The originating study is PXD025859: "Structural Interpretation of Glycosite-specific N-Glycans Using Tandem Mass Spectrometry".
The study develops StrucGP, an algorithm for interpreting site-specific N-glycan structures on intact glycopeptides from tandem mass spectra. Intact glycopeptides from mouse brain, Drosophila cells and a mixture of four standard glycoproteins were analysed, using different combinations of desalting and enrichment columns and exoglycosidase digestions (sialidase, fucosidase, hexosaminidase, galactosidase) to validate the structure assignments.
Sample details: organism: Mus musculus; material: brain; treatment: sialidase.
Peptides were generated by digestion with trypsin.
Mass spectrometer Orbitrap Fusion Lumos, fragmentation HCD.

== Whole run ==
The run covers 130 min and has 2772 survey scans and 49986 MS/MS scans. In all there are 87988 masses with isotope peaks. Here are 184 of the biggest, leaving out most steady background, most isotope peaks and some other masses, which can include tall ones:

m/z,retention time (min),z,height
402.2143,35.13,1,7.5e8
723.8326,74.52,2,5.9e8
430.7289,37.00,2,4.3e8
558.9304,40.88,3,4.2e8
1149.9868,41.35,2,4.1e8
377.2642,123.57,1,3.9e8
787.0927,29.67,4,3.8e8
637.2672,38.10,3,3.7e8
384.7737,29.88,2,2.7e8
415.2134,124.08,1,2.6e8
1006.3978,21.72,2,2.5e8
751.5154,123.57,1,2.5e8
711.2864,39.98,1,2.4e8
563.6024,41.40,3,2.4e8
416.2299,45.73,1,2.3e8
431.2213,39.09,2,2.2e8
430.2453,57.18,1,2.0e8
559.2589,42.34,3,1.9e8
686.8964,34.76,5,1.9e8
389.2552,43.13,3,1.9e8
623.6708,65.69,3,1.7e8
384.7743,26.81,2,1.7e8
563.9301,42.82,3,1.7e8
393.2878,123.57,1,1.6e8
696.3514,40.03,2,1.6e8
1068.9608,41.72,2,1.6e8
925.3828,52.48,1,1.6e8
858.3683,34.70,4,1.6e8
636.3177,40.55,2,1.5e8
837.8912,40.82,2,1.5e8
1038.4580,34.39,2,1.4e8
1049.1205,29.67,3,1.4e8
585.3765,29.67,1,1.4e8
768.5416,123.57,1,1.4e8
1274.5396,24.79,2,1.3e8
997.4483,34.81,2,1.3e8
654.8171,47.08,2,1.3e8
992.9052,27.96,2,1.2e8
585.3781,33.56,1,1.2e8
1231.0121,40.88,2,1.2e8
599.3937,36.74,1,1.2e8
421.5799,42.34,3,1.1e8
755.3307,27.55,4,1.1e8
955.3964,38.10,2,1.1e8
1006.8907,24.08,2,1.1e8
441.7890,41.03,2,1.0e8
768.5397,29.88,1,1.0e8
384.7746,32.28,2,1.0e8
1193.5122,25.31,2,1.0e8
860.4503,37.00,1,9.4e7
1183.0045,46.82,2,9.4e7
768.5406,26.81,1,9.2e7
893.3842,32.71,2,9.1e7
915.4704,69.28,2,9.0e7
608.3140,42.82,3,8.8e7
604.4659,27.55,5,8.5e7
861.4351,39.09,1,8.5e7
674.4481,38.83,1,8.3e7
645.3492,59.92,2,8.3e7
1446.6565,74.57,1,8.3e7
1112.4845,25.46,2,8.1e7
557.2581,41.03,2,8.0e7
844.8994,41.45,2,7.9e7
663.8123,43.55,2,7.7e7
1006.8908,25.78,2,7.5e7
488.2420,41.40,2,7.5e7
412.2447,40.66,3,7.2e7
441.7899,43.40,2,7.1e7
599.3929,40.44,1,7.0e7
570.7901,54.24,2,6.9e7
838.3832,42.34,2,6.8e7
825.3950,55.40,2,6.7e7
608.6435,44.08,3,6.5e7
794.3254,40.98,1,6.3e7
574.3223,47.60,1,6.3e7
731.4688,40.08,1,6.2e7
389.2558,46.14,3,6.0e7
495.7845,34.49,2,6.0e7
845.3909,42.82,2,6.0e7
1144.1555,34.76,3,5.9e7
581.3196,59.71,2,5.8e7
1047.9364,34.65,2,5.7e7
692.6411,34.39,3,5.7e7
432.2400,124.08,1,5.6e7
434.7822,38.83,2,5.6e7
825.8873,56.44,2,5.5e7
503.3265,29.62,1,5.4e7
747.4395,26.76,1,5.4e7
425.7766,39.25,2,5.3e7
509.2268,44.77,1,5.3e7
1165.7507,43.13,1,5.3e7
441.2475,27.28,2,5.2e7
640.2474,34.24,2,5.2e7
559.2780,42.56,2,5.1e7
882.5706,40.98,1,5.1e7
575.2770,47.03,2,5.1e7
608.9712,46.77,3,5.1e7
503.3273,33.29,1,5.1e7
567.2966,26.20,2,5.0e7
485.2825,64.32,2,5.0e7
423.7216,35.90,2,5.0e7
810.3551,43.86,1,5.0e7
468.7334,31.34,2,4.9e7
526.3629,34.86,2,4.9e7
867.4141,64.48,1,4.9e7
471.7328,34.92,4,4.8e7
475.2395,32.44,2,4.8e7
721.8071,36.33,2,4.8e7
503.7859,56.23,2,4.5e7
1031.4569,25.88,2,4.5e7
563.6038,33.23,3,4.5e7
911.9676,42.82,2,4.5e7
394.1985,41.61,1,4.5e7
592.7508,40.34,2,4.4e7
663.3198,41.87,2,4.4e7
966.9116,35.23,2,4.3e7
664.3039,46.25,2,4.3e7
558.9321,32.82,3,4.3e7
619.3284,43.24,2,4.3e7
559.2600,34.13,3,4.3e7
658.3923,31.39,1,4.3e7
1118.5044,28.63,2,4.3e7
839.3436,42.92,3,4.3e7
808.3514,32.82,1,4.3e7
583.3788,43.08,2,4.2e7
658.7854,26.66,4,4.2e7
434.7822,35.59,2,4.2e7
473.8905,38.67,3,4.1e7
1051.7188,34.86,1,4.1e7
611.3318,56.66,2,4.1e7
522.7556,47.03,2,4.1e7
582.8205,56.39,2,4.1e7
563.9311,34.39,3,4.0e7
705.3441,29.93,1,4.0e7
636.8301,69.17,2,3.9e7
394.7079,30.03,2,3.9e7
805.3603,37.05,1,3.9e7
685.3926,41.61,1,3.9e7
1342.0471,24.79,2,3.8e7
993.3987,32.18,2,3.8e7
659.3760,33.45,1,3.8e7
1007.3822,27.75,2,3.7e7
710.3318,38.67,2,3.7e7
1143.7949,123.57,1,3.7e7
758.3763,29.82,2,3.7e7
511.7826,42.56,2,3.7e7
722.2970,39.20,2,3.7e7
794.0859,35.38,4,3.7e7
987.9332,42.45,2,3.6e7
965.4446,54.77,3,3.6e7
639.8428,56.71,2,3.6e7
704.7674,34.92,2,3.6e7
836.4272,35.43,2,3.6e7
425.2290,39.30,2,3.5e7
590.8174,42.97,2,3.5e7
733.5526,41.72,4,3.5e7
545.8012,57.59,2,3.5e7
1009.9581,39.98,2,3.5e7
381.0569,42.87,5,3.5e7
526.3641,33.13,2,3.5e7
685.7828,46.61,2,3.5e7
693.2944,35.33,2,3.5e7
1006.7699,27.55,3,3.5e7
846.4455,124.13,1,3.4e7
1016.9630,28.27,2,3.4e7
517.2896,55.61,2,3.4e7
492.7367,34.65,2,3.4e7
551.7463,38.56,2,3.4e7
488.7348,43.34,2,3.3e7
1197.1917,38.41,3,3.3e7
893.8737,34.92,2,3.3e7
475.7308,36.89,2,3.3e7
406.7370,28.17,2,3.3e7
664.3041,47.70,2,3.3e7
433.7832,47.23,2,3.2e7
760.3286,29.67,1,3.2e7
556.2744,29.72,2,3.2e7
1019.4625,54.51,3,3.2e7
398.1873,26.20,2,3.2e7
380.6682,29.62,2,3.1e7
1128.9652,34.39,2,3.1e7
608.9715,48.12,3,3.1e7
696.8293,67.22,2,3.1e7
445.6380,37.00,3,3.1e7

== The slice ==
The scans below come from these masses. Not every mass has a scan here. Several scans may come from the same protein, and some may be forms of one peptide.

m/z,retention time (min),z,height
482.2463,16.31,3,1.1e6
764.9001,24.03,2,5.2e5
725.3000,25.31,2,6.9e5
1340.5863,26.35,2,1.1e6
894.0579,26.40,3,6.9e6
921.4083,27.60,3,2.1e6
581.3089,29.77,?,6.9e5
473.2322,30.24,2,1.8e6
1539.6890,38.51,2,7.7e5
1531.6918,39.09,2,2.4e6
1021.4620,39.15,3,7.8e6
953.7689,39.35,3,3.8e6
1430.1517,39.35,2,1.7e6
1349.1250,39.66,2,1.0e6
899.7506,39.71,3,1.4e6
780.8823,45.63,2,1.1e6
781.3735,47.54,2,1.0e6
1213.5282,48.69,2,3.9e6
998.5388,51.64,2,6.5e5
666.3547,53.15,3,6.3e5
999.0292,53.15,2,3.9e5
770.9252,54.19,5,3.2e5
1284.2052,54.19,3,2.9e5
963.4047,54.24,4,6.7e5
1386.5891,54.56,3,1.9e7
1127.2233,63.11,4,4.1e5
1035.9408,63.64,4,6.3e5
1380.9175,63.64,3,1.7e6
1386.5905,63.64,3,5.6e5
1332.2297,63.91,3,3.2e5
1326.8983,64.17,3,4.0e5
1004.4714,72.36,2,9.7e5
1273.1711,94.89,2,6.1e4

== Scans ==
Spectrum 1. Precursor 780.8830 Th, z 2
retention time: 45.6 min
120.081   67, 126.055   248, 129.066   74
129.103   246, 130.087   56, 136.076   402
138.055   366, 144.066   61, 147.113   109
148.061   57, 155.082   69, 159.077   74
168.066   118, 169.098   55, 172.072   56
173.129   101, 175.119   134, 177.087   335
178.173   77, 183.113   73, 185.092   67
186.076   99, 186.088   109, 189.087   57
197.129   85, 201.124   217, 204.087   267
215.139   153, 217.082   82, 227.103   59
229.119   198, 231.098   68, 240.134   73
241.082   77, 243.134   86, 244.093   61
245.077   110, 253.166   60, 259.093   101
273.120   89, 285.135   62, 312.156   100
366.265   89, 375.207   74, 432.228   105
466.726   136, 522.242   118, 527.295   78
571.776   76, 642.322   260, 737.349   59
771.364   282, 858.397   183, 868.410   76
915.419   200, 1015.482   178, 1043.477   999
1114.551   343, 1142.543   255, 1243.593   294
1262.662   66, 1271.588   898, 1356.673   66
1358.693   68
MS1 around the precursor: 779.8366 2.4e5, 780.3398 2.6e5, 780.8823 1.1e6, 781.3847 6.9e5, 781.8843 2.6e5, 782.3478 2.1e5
Peptide call: IREQDESGQVEISA, probability 0.99
Protein: Hepatic and glial cell adhesion molecule (Hepacam, Q640R3)
Peak assignments:
y2-H2O	159.077
y2	177.087
b2-NH3	253.166
int. SGQ	273.120
b9++	522.242
b4	527.295
b10++	571.776
b5	642.322
b6	771.364
b7	858.397
b8	915.419
a9	1015.482
b9	1043.477
a10	1114.551
b10	1142.543
a11	1243.593
b11	1271.588

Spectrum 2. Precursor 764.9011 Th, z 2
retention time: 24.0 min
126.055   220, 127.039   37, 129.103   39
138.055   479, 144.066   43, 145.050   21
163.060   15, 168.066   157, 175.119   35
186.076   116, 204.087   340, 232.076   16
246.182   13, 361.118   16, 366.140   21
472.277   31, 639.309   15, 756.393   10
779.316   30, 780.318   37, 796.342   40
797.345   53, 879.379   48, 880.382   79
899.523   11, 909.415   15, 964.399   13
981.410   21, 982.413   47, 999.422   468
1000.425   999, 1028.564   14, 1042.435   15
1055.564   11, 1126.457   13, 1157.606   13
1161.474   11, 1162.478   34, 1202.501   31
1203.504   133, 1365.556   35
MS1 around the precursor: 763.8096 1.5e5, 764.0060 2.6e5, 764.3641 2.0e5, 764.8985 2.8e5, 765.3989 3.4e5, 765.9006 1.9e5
Peptide call: ENKEEAEVKPEVK, probability 0.80
Protein: Eukaryotic translation initiation factor 3 subunit J-A (Eif3j1, Q3UGC7) (or a close relative), if the peptide is right
Peak assignments:
y1-H2O	129.103
y2	246.182
y4	472.277
y8	899.523
y9	1028.564
y10	1157.606

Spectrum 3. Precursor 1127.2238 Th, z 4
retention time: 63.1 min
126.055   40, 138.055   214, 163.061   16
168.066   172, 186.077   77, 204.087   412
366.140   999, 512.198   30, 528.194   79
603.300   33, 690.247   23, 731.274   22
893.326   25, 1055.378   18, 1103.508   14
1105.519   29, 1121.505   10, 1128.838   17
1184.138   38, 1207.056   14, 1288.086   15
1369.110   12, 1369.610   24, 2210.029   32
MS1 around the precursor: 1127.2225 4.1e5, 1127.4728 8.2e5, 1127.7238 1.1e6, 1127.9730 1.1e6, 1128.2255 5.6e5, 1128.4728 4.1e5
Peptide call: no reliable match

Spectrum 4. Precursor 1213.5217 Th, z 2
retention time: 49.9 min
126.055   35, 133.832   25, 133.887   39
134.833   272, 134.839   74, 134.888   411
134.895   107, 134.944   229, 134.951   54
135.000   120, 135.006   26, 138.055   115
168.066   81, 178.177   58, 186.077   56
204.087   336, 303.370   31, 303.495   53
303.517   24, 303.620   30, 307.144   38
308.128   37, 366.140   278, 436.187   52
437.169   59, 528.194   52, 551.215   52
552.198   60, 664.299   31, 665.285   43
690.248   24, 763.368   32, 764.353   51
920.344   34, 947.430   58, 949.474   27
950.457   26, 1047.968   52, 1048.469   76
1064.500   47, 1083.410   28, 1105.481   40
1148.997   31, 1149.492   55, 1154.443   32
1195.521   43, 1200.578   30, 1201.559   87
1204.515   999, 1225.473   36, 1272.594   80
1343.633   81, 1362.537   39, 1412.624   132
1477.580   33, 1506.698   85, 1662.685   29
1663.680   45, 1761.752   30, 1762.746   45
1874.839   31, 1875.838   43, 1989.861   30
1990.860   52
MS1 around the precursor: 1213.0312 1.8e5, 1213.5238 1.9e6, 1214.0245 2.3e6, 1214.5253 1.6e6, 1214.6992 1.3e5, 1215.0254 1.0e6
Peptide call: ESN(deam)SNQC(cam)VYAAHN(deam)SVVIDEC(cam)K, probability 0.55 or ESNSN(deam)QC(cam)VYAAHN(deam)SVVIDEC(cam)K, probability 0.40
Same sequence; the site is what is uncertain.
Protein: Excitatory amino acid transporter 2 (Slc1a2, P43006)
Peak assignments for the first candidate:
y2	307.144
y3	436.187
y4	551.215
y5	664.299
y6	763.368
b8	920.344
y16++	947.430
y8	949.474
y18++	1047.968
y18++ isotope	1048.469
y9	1064.500
b9	1083.410
y19++	1105.481
y20++	1148.997
y20++ isotope	1149.492
b10	1154.443
y10	1201.559
parent-H2O++	1204.515
b11	1225.473
y11	1272.594
y12	1343.633
b12	1362.537
b13	1477.580
y13	1506.698
b15	1663.680
b16	1762.746
b17	1875.838
b18	1990.860

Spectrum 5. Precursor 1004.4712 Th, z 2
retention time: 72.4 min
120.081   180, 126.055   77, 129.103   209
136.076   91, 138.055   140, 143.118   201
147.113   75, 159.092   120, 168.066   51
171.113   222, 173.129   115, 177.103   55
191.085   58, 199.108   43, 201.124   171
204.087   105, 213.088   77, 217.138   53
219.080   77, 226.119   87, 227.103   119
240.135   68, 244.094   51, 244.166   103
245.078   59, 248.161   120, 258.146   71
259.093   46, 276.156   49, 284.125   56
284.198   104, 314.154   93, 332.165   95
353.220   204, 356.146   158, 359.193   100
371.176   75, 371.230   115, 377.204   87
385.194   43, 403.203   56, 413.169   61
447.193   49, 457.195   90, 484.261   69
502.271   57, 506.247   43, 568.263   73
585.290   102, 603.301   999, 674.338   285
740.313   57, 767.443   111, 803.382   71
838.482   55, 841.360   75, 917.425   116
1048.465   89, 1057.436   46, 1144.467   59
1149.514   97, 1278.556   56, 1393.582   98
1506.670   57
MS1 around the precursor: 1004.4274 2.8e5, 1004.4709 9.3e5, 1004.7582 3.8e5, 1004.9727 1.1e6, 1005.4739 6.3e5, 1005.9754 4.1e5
Peptide call: AVISMLN(deam)ETMNEAPEETK, probability 0.90
Protein: Excitatory amino acid transporter 2 (Slc1a2, P43006)
Peak assignments:
y1-H2O	129.103
a2	143.118
y1	147.113
b2	171.113
int. IS-CO	173.129
int. SM-CO	191.085
int. PE-CO	199.108
int. IS	201.124
int. SM	219.080
int. PE	227.103
int. NE	244.094
int. N(deam)E	245.078
y2	248.161
int. EE	259.093
b3	284.198
int. ISM-H2O	314.154
int. ISM	332.165
b4-H2O	353.220
int. PEE	356.146
y3-H2O	359.193
b4	371.230
y3	377.204
int. SMLN(deam)	447.193
int. PEET	457.195
b5-H2O	484.261
b5	502.271
y4	506.247
y5-H2O	585.290
y5	603.301
y6	674.338
y7	803.382
y8	917.425
y9	1048.465
y10	1149.514
y11	1278.556
y12	1393.582
y13	1506.670

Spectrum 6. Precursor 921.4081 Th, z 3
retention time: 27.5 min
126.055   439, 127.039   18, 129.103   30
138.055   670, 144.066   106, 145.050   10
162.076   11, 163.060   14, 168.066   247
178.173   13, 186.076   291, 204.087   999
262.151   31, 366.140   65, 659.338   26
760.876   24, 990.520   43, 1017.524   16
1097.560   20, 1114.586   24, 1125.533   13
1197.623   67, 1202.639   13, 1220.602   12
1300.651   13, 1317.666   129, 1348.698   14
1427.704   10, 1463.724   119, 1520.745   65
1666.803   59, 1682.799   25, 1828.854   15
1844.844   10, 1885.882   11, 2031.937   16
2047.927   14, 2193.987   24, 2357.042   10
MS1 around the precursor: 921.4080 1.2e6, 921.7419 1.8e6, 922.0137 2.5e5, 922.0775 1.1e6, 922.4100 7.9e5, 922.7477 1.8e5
Peptide call: no confident match

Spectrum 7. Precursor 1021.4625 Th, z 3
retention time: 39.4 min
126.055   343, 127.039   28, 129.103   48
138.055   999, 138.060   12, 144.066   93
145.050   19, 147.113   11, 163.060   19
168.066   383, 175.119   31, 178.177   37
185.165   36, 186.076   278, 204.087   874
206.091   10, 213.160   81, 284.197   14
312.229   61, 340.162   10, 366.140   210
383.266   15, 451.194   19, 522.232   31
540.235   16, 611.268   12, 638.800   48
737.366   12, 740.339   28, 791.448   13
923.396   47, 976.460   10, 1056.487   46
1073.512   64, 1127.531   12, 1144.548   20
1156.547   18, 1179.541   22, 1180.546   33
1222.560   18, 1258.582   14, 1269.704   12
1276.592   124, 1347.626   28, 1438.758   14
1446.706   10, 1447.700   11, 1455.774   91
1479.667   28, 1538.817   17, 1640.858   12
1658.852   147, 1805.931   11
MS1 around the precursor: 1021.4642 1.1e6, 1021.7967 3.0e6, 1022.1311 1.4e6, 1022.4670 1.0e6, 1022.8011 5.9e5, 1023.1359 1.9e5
Peptide call: VLVAPPSEEANTTK, glycosylated (about 1607 Da of glycan, composition uncertain), probability 0.90
Protein: Excitatory amino acid transporter 2 (Slc1a2, P43006)
Peak assignments:
y1-H2O	129.103
HexNAc fragment oxonium	138.055
HexNAc fragment oxonium	144.066
y1	147.113
HexNAc-2H2O oxonium	168.066
a2	185.165
HexNAc-H2O oxonium	186.076
HexNAc oxonium	204.087
b2	213.160
int. LVA	284.197
b3	312.229
HexHexNAc oxonium	366.140
b4	383.266
int. PPSEE	540.235
int. PPSEEA	611.268
y9	976.460
y10-NH3	1056.487
y10	1073.512
y11-NH3	1127.531
y11	1144.548
Y0	1455.774
Y1	1658.852

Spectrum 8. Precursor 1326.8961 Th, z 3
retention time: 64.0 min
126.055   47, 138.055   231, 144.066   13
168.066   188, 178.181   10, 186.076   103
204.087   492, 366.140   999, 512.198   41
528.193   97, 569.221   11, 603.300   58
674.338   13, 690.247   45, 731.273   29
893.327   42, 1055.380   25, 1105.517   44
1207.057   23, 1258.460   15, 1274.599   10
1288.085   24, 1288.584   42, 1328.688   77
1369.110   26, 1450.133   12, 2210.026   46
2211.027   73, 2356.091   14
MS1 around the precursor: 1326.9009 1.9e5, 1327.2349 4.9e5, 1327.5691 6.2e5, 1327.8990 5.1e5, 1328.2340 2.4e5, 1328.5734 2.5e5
Peptide call: no peptide assigned

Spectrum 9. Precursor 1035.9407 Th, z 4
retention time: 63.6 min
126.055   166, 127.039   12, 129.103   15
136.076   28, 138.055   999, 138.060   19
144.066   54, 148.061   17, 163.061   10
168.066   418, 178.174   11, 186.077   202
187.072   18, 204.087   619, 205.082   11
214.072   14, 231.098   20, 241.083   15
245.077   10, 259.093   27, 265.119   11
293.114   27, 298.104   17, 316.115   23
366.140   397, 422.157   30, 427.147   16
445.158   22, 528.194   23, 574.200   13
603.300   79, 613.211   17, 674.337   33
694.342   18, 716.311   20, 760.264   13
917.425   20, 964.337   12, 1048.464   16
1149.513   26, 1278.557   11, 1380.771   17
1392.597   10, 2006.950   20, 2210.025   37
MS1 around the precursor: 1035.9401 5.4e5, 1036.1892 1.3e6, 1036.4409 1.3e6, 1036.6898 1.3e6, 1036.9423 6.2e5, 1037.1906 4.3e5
Peptide call: AVISMLNETMNEAPEETK plus an N-glycan near 2134 Da; its composition is open, probability 0.90
Protein: Excitatory amino acid transporter 2 (Slc1a2, P43006)
Peak assignments:
y1-H2O	129.103
HexNAc fragment oxonium	138.055
HexNAc fragment oxonium	144.066
HexNAc-2H2O oxonium	168.066
HexNAc-H2O oxonium	186.077
HexNAc oxonium	204.087
int. ET	231.098
int. EE-H2O	241.083
int. EE	259.093
HexHexNAc oxonium	366.140
Hex2HexNAc oxonium	528.194
y5	603.300
y6	674.337
y8	917.425
y9	1048.464
y10	1149.513
y11	1278.557
y12	1392.597
Y0	2006.950
Y1	2210.025

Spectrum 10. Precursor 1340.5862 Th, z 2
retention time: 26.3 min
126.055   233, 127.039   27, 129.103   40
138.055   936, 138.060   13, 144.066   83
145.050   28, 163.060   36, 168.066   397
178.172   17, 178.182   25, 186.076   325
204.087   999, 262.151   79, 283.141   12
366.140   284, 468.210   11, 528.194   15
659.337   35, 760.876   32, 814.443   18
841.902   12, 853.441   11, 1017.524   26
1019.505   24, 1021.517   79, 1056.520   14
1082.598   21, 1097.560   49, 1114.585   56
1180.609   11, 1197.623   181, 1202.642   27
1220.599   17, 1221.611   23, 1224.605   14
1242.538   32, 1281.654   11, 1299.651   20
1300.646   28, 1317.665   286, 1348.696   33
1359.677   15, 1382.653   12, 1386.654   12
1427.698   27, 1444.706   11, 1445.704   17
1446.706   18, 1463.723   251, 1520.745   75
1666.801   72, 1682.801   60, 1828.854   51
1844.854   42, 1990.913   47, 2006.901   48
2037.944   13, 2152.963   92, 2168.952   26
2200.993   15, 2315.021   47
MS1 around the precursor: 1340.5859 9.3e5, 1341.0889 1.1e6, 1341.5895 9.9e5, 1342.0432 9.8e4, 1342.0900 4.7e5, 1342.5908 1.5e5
Peptide call: DGKPLLNDSR, glycosylated (about 1566 Da of glycan, composition uncertain), probability 0.90
Protein: Hepatic and glial cell adhesion molecule (Hepacam, Q640R3)
Peak assignments:
HexNAc fragment oxonium	138.055
HexNAc fragment oxonium	144.066
HexNAc-2H2O oxonium	168.066
HexNAc-H2O oxonium	186.076
HexNAc oxonium	204.087
y2	262.151
b3-H2O	283.141
HexHexNAc oxonium	366.140
Hex2HexNAc oxonium	528.194
Y1++	659.337
Y2++	760.876
y7	814.443
Y3++	841.902
b8	853.441
Y0	1114.585
Y1	1317.665
Y1+Fuc	1463.723
Y2	1520.745
Y2+Fuc	1666.801
Y3	1682.801
Y4	1844.854
Y5	2006.901

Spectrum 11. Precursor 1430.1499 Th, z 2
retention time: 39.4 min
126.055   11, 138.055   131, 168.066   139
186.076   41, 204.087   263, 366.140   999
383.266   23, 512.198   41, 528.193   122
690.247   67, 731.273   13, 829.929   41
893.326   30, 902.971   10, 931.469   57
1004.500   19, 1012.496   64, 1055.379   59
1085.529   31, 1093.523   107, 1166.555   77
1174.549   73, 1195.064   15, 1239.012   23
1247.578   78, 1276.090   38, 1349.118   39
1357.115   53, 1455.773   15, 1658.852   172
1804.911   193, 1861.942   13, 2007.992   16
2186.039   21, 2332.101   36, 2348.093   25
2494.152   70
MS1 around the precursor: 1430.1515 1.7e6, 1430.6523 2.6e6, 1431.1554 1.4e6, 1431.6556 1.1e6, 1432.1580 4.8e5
Peptide call: unassigned

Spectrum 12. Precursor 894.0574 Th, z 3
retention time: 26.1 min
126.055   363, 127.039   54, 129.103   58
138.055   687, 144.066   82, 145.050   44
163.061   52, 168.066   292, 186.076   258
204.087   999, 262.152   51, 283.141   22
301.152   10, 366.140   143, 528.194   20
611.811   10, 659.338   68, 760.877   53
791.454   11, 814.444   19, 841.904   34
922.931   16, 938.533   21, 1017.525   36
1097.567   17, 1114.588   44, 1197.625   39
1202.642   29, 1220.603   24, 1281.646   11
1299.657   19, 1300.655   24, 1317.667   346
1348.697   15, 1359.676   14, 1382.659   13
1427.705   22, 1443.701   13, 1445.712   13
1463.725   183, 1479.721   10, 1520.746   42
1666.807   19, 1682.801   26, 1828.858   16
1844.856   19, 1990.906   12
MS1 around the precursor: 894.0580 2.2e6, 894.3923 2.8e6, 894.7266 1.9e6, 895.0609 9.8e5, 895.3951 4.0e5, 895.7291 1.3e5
Peptide call: DGKPLLN(HexNAc3Hex5Fuc1)DSR, probability 0.90
Protein: Hepatic and glial cell adhesion molecule (Hepacam, Q640R3)
Peak assignments:
HexNAc fragment oxonium	138.055
HexNAc fragment oxonium	144.066
HexNAc-2H2O oxonium	168.066
HexNAc-H2O oxonium	186.076
HexNAc oxonium	204.087
y2	262.152
b3-H2O	283.141
b3	301.152
HexHexNAc oxonium	366.140
Hex2HexNAc oxonium	528.194
Y1++	659.338
Y2++	760.877
y7	814.444
Y3++	841.904
Y4++	922.931
Y0	1114.588
Y1	1317.667
Y1+Fuc	1463.725
Y2	1520.746
Y2+Fuc	1666.807
Y3	1682.801
Y4	1844.856

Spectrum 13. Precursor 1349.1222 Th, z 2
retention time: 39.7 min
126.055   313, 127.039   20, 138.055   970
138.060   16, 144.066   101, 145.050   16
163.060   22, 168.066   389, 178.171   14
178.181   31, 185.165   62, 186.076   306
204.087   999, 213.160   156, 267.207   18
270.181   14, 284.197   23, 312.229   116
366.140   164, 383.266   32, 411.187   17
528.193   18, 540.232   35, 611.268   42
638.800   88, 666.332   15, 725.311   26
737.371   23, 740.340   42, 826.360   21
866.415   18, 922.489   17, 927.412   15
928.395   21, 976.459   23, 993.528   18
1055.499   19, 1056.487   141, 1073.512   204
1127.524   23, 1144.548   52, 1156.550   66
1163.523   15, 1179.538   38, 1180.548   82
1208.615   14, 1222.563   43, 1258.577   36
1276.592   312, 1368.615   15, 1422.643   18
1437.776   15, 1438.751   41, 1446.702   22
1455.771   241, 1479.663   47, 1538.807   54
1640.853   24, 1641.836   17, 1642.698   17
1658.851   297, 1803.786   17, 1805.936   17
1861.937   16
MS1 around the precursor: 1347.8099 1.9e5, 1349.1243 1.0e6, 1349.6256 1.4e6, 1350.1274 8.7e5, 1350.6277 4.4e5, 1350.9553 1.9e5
Peptide call: VLVAPPSEEAN(HexNAc3Hex3Fuc1)TTK, probability 0.90
Protein: Excitatory amino acid transporter 2 (Slc1a2, P43006)
Peak assignments:
HexNAc fragment oxonium	138.055
HexNAc fragment oxonium	144.066
HexNAc-2H2O oxonium	168.066
a2	185.165
HexNAc-H2O oxonium	186.076
HexNAc oxonium	204.087
b2	213.160
int. LVA	284.197
b3	312.229
HexHexNAc oxonium	366.140
b4	383.266
int. PPSE	411.187
Hex2HexNAc oxonium	528.193
int. PPSEE	540.232
int. PPSEEA	611.268
b9	922.489
y9	976.459
b10	993.528
y10-H2O	1055.499
y10-NH3	1056.487
y10	1073.512
y11-NH3	1127.524
y11	1144.548
b12	1208.615
Y0	1455.771
Y1	1658.851
Y2	1861.937

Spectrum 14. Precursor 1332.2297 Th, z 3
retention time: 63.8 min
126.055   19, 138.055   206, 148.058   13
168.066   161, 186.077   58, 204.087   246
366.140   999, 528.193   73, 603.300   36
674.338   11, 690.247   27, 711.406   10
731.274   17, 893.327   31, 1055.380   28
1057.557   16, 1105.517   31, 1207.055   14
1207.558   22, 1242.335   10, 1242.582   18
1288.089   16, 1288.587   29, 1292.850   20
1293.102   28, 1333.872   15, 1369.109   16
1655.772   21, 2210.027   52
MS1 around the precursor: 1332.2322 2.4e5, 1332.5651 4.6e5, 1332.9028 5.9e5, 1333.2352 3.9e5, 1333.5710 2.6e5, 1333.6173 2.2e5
Peptide call: not identified

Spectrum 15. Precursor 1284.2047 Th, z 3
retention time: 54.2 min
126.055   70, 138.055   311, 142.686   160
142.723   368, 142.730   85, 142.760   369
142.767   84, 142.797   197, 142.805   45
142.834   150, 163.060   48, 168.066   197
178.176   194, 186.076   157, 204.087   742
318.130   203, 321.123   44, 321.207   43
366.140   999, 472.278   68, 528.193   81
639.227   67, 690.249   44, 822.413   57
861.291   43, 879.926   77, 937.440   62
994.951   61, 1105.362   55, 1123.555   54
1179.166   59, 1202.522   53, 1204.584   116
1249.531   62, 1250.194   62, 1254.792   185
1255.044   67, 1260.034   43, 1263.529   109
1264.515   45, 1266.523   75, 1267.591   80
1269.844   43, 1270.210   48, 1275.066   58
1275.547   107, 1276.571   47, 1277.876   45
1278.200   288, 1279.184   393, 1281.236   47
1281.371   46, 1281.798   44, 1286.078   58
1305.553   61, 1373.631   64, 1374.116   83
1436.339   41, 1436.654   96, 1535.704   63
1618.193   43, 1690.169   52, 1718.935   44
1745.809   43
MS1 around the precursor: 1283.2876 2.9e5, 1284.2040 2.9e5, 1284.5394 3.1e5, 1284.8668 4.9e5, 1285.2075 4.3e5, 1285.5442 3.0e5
Peptide call: WEGEDEDEDVKDNWDDDDDENKEEAEVKPEVK, probability 0.90
Protein: Eukaryotic translation initiation factor 3 subunit J-A (Eif3j1, Q3UGC7) (or a close relative)
Peak assignments:
y4	472.278
y14++	822.413
b7	861.291
y15++	879.926
y16++	937.440
y17++	994.951
b9	1105.362
y30+++	1179.166
y20++	1202.522
y21++	1260.034
parent-H2O+++	1278.200
y23++	1373.631
b28++	1690.169

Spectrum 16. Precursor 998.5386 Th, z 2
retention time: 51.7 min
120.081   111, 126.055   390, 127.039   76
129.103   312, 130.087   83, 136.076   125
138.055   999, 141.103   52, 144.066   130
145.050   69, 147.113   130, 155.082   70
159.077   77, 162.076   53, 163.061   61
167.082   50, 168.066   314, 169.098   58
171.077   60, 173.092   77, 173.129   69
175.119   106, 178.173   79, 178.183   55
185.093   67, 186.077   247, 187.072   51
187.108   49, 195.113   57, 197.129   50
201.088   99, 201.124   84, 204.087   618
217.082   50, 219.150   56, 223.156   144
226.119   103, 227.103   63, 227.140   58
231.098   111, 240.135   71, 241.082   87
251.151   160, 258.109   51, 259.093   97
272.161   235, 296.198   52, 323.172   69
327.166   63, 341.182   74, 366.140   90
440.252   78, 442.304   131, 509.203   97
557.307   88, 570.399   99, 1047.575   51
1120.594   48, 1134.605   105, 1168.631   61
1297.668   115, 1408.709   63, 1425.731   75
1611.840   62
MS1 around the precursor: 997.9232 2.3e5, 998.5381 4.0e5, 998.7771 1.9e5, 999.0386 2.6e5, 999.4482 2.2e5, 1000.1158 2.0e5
Peptide call: SALLSVQYSSTSSDKPVVK, probability 0.99
Protein: Hepatic and glial cell adhesion molecule (Hepacam, Q640R3)
Peak assignments:
y1-H2O	129.103
y1-NH3	130.087
Imm-Y	136.076
y1	147.113
b2	159.077
b3	272.161
y4	442.304
y5	570.399
y10	1047.575
y11	1134.605
y12	1297.668
y13-NH3	1408.709
y13	1425.731
y15	1611.840

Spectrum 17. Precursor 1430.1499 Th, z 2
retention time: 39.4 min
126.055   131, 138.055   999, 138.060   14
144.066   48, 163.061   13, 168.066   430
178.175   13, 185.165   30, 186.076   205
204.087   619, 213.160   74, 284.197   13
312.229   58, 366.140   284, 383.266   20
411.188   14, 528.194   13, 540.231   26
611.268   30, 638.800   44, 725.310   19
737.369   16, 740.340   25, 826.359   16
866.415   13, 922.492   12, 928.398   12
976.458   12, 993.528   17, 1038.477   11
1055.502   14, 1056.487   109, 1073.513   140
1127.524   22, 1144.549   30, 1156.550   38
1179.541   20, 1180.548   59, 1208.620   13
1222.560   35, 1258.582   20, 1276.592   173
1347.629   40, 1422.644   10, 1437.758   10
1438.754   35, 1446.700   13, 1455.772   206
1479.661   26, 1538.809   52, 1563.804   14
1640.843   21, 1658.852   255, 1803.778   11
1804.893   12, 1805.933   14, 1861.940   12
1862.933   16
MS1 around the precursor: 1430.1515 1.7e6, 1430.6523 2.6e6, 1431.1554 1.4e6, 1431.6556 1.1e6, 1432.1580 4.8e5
Peptide call: VLVAPPSEEAN(HexNAc3Hex4Fuc1)TTK, probability 0.90
Protein: Excitatory amino acid transporter 2 (Slc1a2, P43006)
Peak assignments:
HexNAc fragment oxonium	138.055
HexNAc fragment oxonium	144.066
HexNAc-2H2O oxonium	168.066
a2	185.165
HexNAc-H2O oxonium	186.076
HexNAc oxonium	204.087
b2	213.160
int. LVA	284.197
b3	312.229
HexHexNAc oxonium	366.140
b4	383.266
int. PPSE	411.188
Hex2HexNAc oxonium	528.194
int. PPSEE	540.231
int. PPSEEA	611.268
b9	922.492
y9	976.458
b10	993.528
y10-H2O	1055.502
y10-NH3	1056.487
y10	1073.513
y11-NH3	1127.524
y11	1144.549
b12	1208.620
Y0	1455.772
Y1	1658.852
Y2	1861.940
Y2 isotope	1862.933

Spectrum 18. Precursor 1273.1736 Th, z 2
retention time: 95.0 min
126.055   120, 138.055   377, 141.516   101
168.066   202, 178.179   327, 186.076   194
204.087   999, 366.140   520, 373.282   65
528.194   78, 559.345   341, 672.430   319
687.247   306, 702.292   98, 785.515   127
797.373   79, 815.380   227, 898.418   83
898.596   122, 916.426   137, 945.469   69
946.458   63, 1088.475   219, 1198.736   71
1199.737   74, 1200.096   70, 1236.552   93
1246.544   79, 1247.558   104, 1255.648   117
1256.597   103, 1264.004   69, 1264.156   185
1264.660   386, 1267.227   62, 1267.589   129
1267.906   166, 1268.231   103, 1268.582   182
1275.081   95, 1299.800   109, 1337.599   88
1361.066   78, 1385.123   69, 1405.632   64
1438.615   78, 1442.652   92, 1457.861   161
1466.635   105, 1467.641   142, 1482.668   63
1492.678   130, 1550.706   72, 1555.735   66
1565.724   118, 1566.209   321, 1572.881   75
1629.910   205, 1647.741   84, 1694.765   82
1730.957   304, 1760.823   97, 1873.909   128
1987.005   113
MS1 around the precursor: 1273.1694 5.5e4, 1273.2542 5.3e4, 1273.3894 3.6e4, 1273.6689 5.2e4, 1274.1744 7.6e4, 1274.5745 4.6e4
Peptide call: VATAQ(deam)DDITGDGTTSNVLIIGELLK, probability 0.90
Protein: T-complex protein 1 subunit zeta (Cct6a, P80317) (or a close relative)
Peak assignments:
y3	373.282
y5	559.345
y6	672.430
b7	702.292
y7	785.515
b8-H2O	797.373
b8	815.380
b9-H2O	898.418
y8	898.596
b9	916.426
b11	1088.475
y11	1198.736
y11 isotope	1199.737
b13	1246.544
b13 isotope	1247.558
parent-H2O++	1264.156
parent-NH3++	1264.660
y12	1299.800
y14	1457.861
y15	1572.881
y16	1629.910
b17	1647.741
y17	1730.957
b18	1760.823
b19	1873.909
b20	1987.005

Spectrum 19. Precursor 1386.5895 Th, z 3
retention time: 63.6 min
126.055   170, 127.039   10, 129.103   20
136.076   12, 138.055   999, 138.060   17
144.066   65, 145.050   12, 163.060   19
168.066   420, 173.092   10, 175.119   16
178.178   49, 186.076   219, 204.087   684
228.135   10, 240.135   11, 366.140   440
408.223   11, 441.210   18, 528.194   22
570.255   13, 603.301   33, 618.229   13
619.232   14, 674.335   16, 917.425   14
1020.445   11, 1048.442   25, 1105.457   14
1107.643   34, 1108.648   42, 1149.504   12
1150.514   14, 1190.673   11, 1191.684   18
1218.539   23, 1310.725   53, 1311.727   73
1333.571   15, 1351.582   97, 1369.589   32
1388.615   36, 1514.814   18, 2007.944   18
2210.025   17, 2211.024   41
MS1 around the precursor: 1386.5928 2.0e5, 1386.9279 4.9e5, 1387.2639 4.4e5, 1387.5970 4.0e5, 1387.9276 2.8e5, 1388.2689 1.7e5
Peptide call: none found

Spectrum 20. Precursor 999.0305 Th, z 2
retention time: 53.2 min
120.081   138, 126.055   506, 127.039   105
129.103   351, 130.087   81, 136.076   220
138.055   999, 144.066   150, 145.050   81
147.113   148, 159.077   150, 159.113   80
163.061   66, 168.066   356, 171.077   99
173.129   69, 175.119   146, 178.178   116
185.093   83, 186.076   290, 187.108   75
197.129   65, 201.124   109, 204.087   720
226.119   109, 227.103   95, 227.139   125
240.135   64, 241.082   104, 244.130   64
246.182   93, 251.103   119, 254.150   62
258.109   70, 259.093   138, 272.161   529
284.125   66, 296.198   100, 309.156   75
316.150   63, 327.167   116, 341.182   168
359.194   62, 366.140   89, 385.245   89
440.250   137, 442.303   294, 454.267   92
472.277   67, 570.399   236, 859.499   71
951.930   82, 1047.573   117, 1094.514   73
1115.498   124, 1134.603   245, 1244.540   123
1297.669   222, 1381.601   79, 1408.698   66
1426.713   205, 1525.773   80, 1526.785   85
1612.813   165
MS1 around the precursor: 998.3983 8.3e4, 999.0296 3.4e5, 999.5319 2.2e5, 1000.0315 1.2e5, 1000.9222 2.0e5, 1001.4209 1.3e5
Relative to scan 16, this peptide measures about 0.98 Da heavier. The peaks in common include scan 16's b2, b3, y1, y4, y5, y10, y11 and y12. Moved by the same mass: that scan's y13 to 1426.713, y15 to 1612.813.
Peptide call: SALLSVQ(deam)YSSTSSDKPVVK, probability 0.99
Protein: Hepatic and glial cell adhesion molecule (Hepacam, Q640R3)
Peak assignments:
y1-H2O	129.103
y1-NH3	130.087
Imm-Y	136.076
y1	147.113
b2	159.077
y2	246.182
b3-H2O	254.150
b3	272.161
int. PVV	296.198
int. SVQ(deam)	316.150
int. DKP	341.182
b4	385.245
int. DKPV	440.250
y4	442.303
b5-H2O	454.267
b5	472.277
y5	570.399
y10	1047.573
y11	1134.603
y12	1297.669
y13-H2O	1408.698
y13	1426.713
y14	1525.773
y14 isotope	1526.785
y15	1612.813

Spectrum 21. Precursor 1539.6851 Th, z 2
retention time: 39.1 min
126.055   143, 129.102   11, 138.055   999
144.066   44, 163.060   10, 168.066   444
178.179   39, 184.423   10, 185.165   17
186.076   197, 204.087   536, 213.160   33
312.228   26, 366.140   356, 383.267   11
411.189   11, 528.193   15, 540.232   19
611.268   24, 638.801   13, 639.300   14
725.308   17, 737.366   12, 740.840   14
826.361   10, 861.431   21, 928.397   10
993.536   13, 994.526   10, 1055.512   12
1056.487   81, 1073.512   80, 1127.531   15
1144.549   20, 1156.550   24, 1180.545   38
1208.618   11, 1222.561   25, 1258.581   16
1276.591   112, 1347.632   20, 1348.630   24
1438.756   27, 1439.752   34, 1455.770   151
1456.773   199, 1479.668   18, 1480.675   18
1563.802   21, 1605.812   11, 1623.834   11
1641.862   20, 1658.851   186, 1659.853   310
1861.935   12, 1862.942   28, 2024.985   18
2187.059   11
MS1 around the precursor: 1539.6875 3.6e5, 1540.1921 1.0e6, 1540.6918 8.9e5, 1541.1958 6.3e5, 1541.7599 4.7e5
Peptide call: VLVAPPSEEAN(HexNAc4Hex5)TTK, probability 0.90
Protein: Excitatory amino acid transporter 2 (Slc1a2, P43006)
Peak assignments:
y1-H2O	129.102
HexNAc fragment oxonium	138.055
HexNAc fragment oxonium	144.066
HexNAc-2H2O oxonium	168.066
a2	185.165
HexNAc-H2O oxonium	186.076
HexNAc oxonium	204.087
b2	213.160
b3	312.228
HexHexNAc oxonium	366.140
b4	383.267
int. PPSE	411.189
Hex2HexNAc oxonium	528.193
int. PPSEE	540.232
int. PPSEEA	611.268
b10	993.536
y10-NH3	1056.487
y10	1073.512
y11-NH3	1127.531
y11	1144.549
b12	1208.618
Y0	1455.770
Y0 isotope	1456.773
Y1	1658.851
Y1 isotope	1659.853
Y2	1861.935

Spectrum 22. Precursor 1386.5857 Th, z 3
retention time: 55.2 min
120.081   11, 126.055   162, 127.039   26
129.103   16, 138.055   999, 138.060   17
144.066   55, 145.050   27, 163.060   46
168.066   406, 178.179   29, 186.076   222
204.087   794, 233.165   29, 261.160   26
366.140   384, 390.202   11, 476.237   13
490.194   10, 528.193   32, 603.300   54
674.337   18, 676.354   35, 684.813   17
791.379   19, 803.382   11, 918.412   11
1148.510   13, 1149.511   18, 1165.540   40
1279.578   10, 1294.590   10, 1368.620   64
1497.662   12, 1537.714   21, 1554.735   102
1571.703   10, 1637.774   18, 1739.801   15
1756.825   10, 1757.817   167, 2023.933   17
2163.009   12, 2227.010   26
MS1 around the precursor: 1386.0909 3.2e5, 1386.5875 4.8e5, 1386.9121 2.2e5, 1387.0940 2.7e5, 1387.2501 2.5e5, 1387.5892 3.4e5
Peptide call: no peptide assigned

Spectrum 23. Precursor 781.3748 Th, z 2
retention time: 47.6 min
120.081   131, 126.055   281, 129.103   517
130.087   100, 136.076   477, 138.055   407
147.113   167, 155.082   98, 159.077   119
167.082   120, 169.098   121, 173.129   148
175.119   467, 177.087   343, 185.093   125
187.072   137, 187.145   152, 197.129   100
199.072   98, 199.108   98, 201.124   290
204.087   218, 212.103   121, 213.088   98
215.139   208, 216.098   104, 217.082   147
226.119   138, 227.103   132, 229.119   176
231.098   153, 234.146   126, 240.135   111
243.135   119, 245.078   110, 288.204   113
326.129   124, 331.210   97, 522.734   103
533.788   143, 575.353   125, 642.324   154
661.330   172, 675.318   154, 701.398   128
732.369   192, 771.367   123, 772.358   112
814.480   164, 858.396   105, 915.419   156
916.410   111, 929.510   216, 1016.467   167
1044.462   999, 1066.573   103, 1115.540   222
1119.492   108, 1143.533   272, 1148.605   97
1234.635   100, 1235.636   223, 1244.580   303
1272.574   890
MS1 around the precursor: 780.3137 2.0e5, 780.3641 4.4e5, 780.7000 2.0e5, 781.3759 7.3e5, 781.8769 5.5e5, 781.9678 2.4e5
Compared with scan 1, this peptide measures about 0.98 Da heavier. Shared peaks include scan 1's b5, b6, b7, b8 and y2. Shifted by that mass, divided by the ion's charge: that scan's b9 to 1044.462, b9++ to 522.734, b10 to 1143.533, b11 to 1272.574.
Peptide call: IREQDESGQ(deam)VEISA, probability 0.98
Protein: Hepatic and glial cell adhesion molecule (Hepacam, Q640R3)
Peak assignments:
y2-H2O	159.077
y2	177.087
b9++	522.734
b5	642.324
b6	771.367
parent-H2O++	772.358
b7	858.396
b8	915.419
a9	1016.467
b9	1044.462
a10	1115.540
b10	1143.533
a11	1244.580
b11	1272.574

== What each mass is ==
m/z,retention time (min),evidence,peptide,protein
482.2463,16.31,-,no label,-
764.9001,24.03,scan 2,ENKEEAEVKPEVK (uncertain),"Eif3j1 (or a close relative), if the peptide is right"
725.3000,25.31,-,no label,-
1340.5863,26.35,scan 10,DGKPLLNDSR plus an N-glycan near 1566 Da; its composition is open,Hepacam
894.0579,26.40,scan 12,DGKPLLN(HexNAc3Hex5Fuc1)DSR,Hepacam
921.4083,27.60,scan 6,no label,-
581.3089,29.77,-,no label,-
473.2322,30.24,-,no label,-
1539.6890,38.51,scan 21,VLVAPPSEEAN(HexNAc4Hex5)TTK,Slc1a2
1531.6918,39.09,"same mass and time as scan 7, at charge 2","VLVAPPSEEANTTK, glycosylated (about 1607 Da of glycan, composition uncertain)",Slc1a2
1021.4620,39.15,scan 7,VLVAPPSEEANTTK plus an N-glycan near 1607 Da; its composition is open,Slc1a2
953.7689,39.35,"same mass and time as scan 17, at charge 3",VLVAPPSEEAN(HexNAc3Hex4Fuc1)TTK,Slc1a2
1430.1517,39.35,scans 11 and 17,VLVAPPSEEAN(HexNAc3Hex4Fuc1)TTK,Slc1a2
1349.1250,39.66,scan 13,VLVAPPSEEAN(HexNAc3Hex3Fuc1)TTK,Slc1a2
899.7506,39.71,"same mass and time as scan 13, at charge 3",VLVAPPSEEAN(HexNAc3Hex3Fuc1)TTK,Slc1a2
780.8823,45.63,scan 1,IREQDESGQVEISA,Hepacam
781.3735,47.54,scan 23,IREQDESGQ(deam)VEISA,Hepacam
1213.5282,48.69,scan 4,ESN(deam)SNQC(cam)VYAAHN(deam)SVVIDEC(cam)K (site uncertain),Slc1a2
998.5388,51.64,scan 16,SALLSVQYSSTSSDKPVVK,Hepacam
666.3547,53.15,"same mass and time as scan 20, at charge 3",SALLSVQ(deam)YSSTSSDKPVVK,Hepacam
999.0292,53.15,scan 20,SALLSVQ(deam)YSSTSSDKPVVK,Hepacam
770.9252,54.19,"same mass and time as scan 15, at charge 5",WEGEDEDEDVKDNWDDDDDENKEEAEVKPEVK,Eif3j1 (or a close relative)
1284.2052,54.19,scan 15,WEGEDEDEDVKDNWDDDDDENKEEAEVKPEVK,Eif3j1 (or a close relative)
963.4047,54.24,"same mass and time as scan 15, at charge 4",WEGEDEDEDVKDNWDDDDDENKEEAEVKPEVK,Eif3j1 (or a close relative)
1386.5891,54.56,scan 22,no label,-
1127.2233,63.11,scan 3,no label,-
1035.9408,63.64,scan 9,"AVISMLNETMNEAPEETK with an N-glycan of about 2134 Da, composition not settled",Slc1a2
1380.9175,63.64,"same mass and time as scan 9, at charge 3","AVISMLNETMNEAPEETK with an N-glycan of about 2134 Da, composition not settled",Slc1a2
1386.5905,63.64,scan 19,no label,-
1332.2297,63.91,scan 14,no label,-
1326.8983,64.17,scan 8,no label,-
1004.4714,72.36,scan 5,AVISMLN(deam)ETMNEAPEETK,Slc1a2
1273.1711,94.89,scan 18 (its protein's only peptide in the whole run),VATAQ(deam)DDITGDGTTSNVLIIGELLK,Cct6a (or a close relative) (rests on one peptide)

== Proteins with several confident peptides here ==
- Scans 1, 10, 12, 16, 20 and 23: 3 peptides of Hepatic and glial cell adhesion molecule (Hepacam, Q640R3). These scans cover residues 50-68, 183-192 and 405-418 of its 418 residues.
- Scans 4, 5, 7, 9, 13, 17 and 21: 3 peptides of Excitatory amino acid transporter 2 (Slc1a2, P43006). These scans cover residues 195-226 and 529-549 of its 572 residues.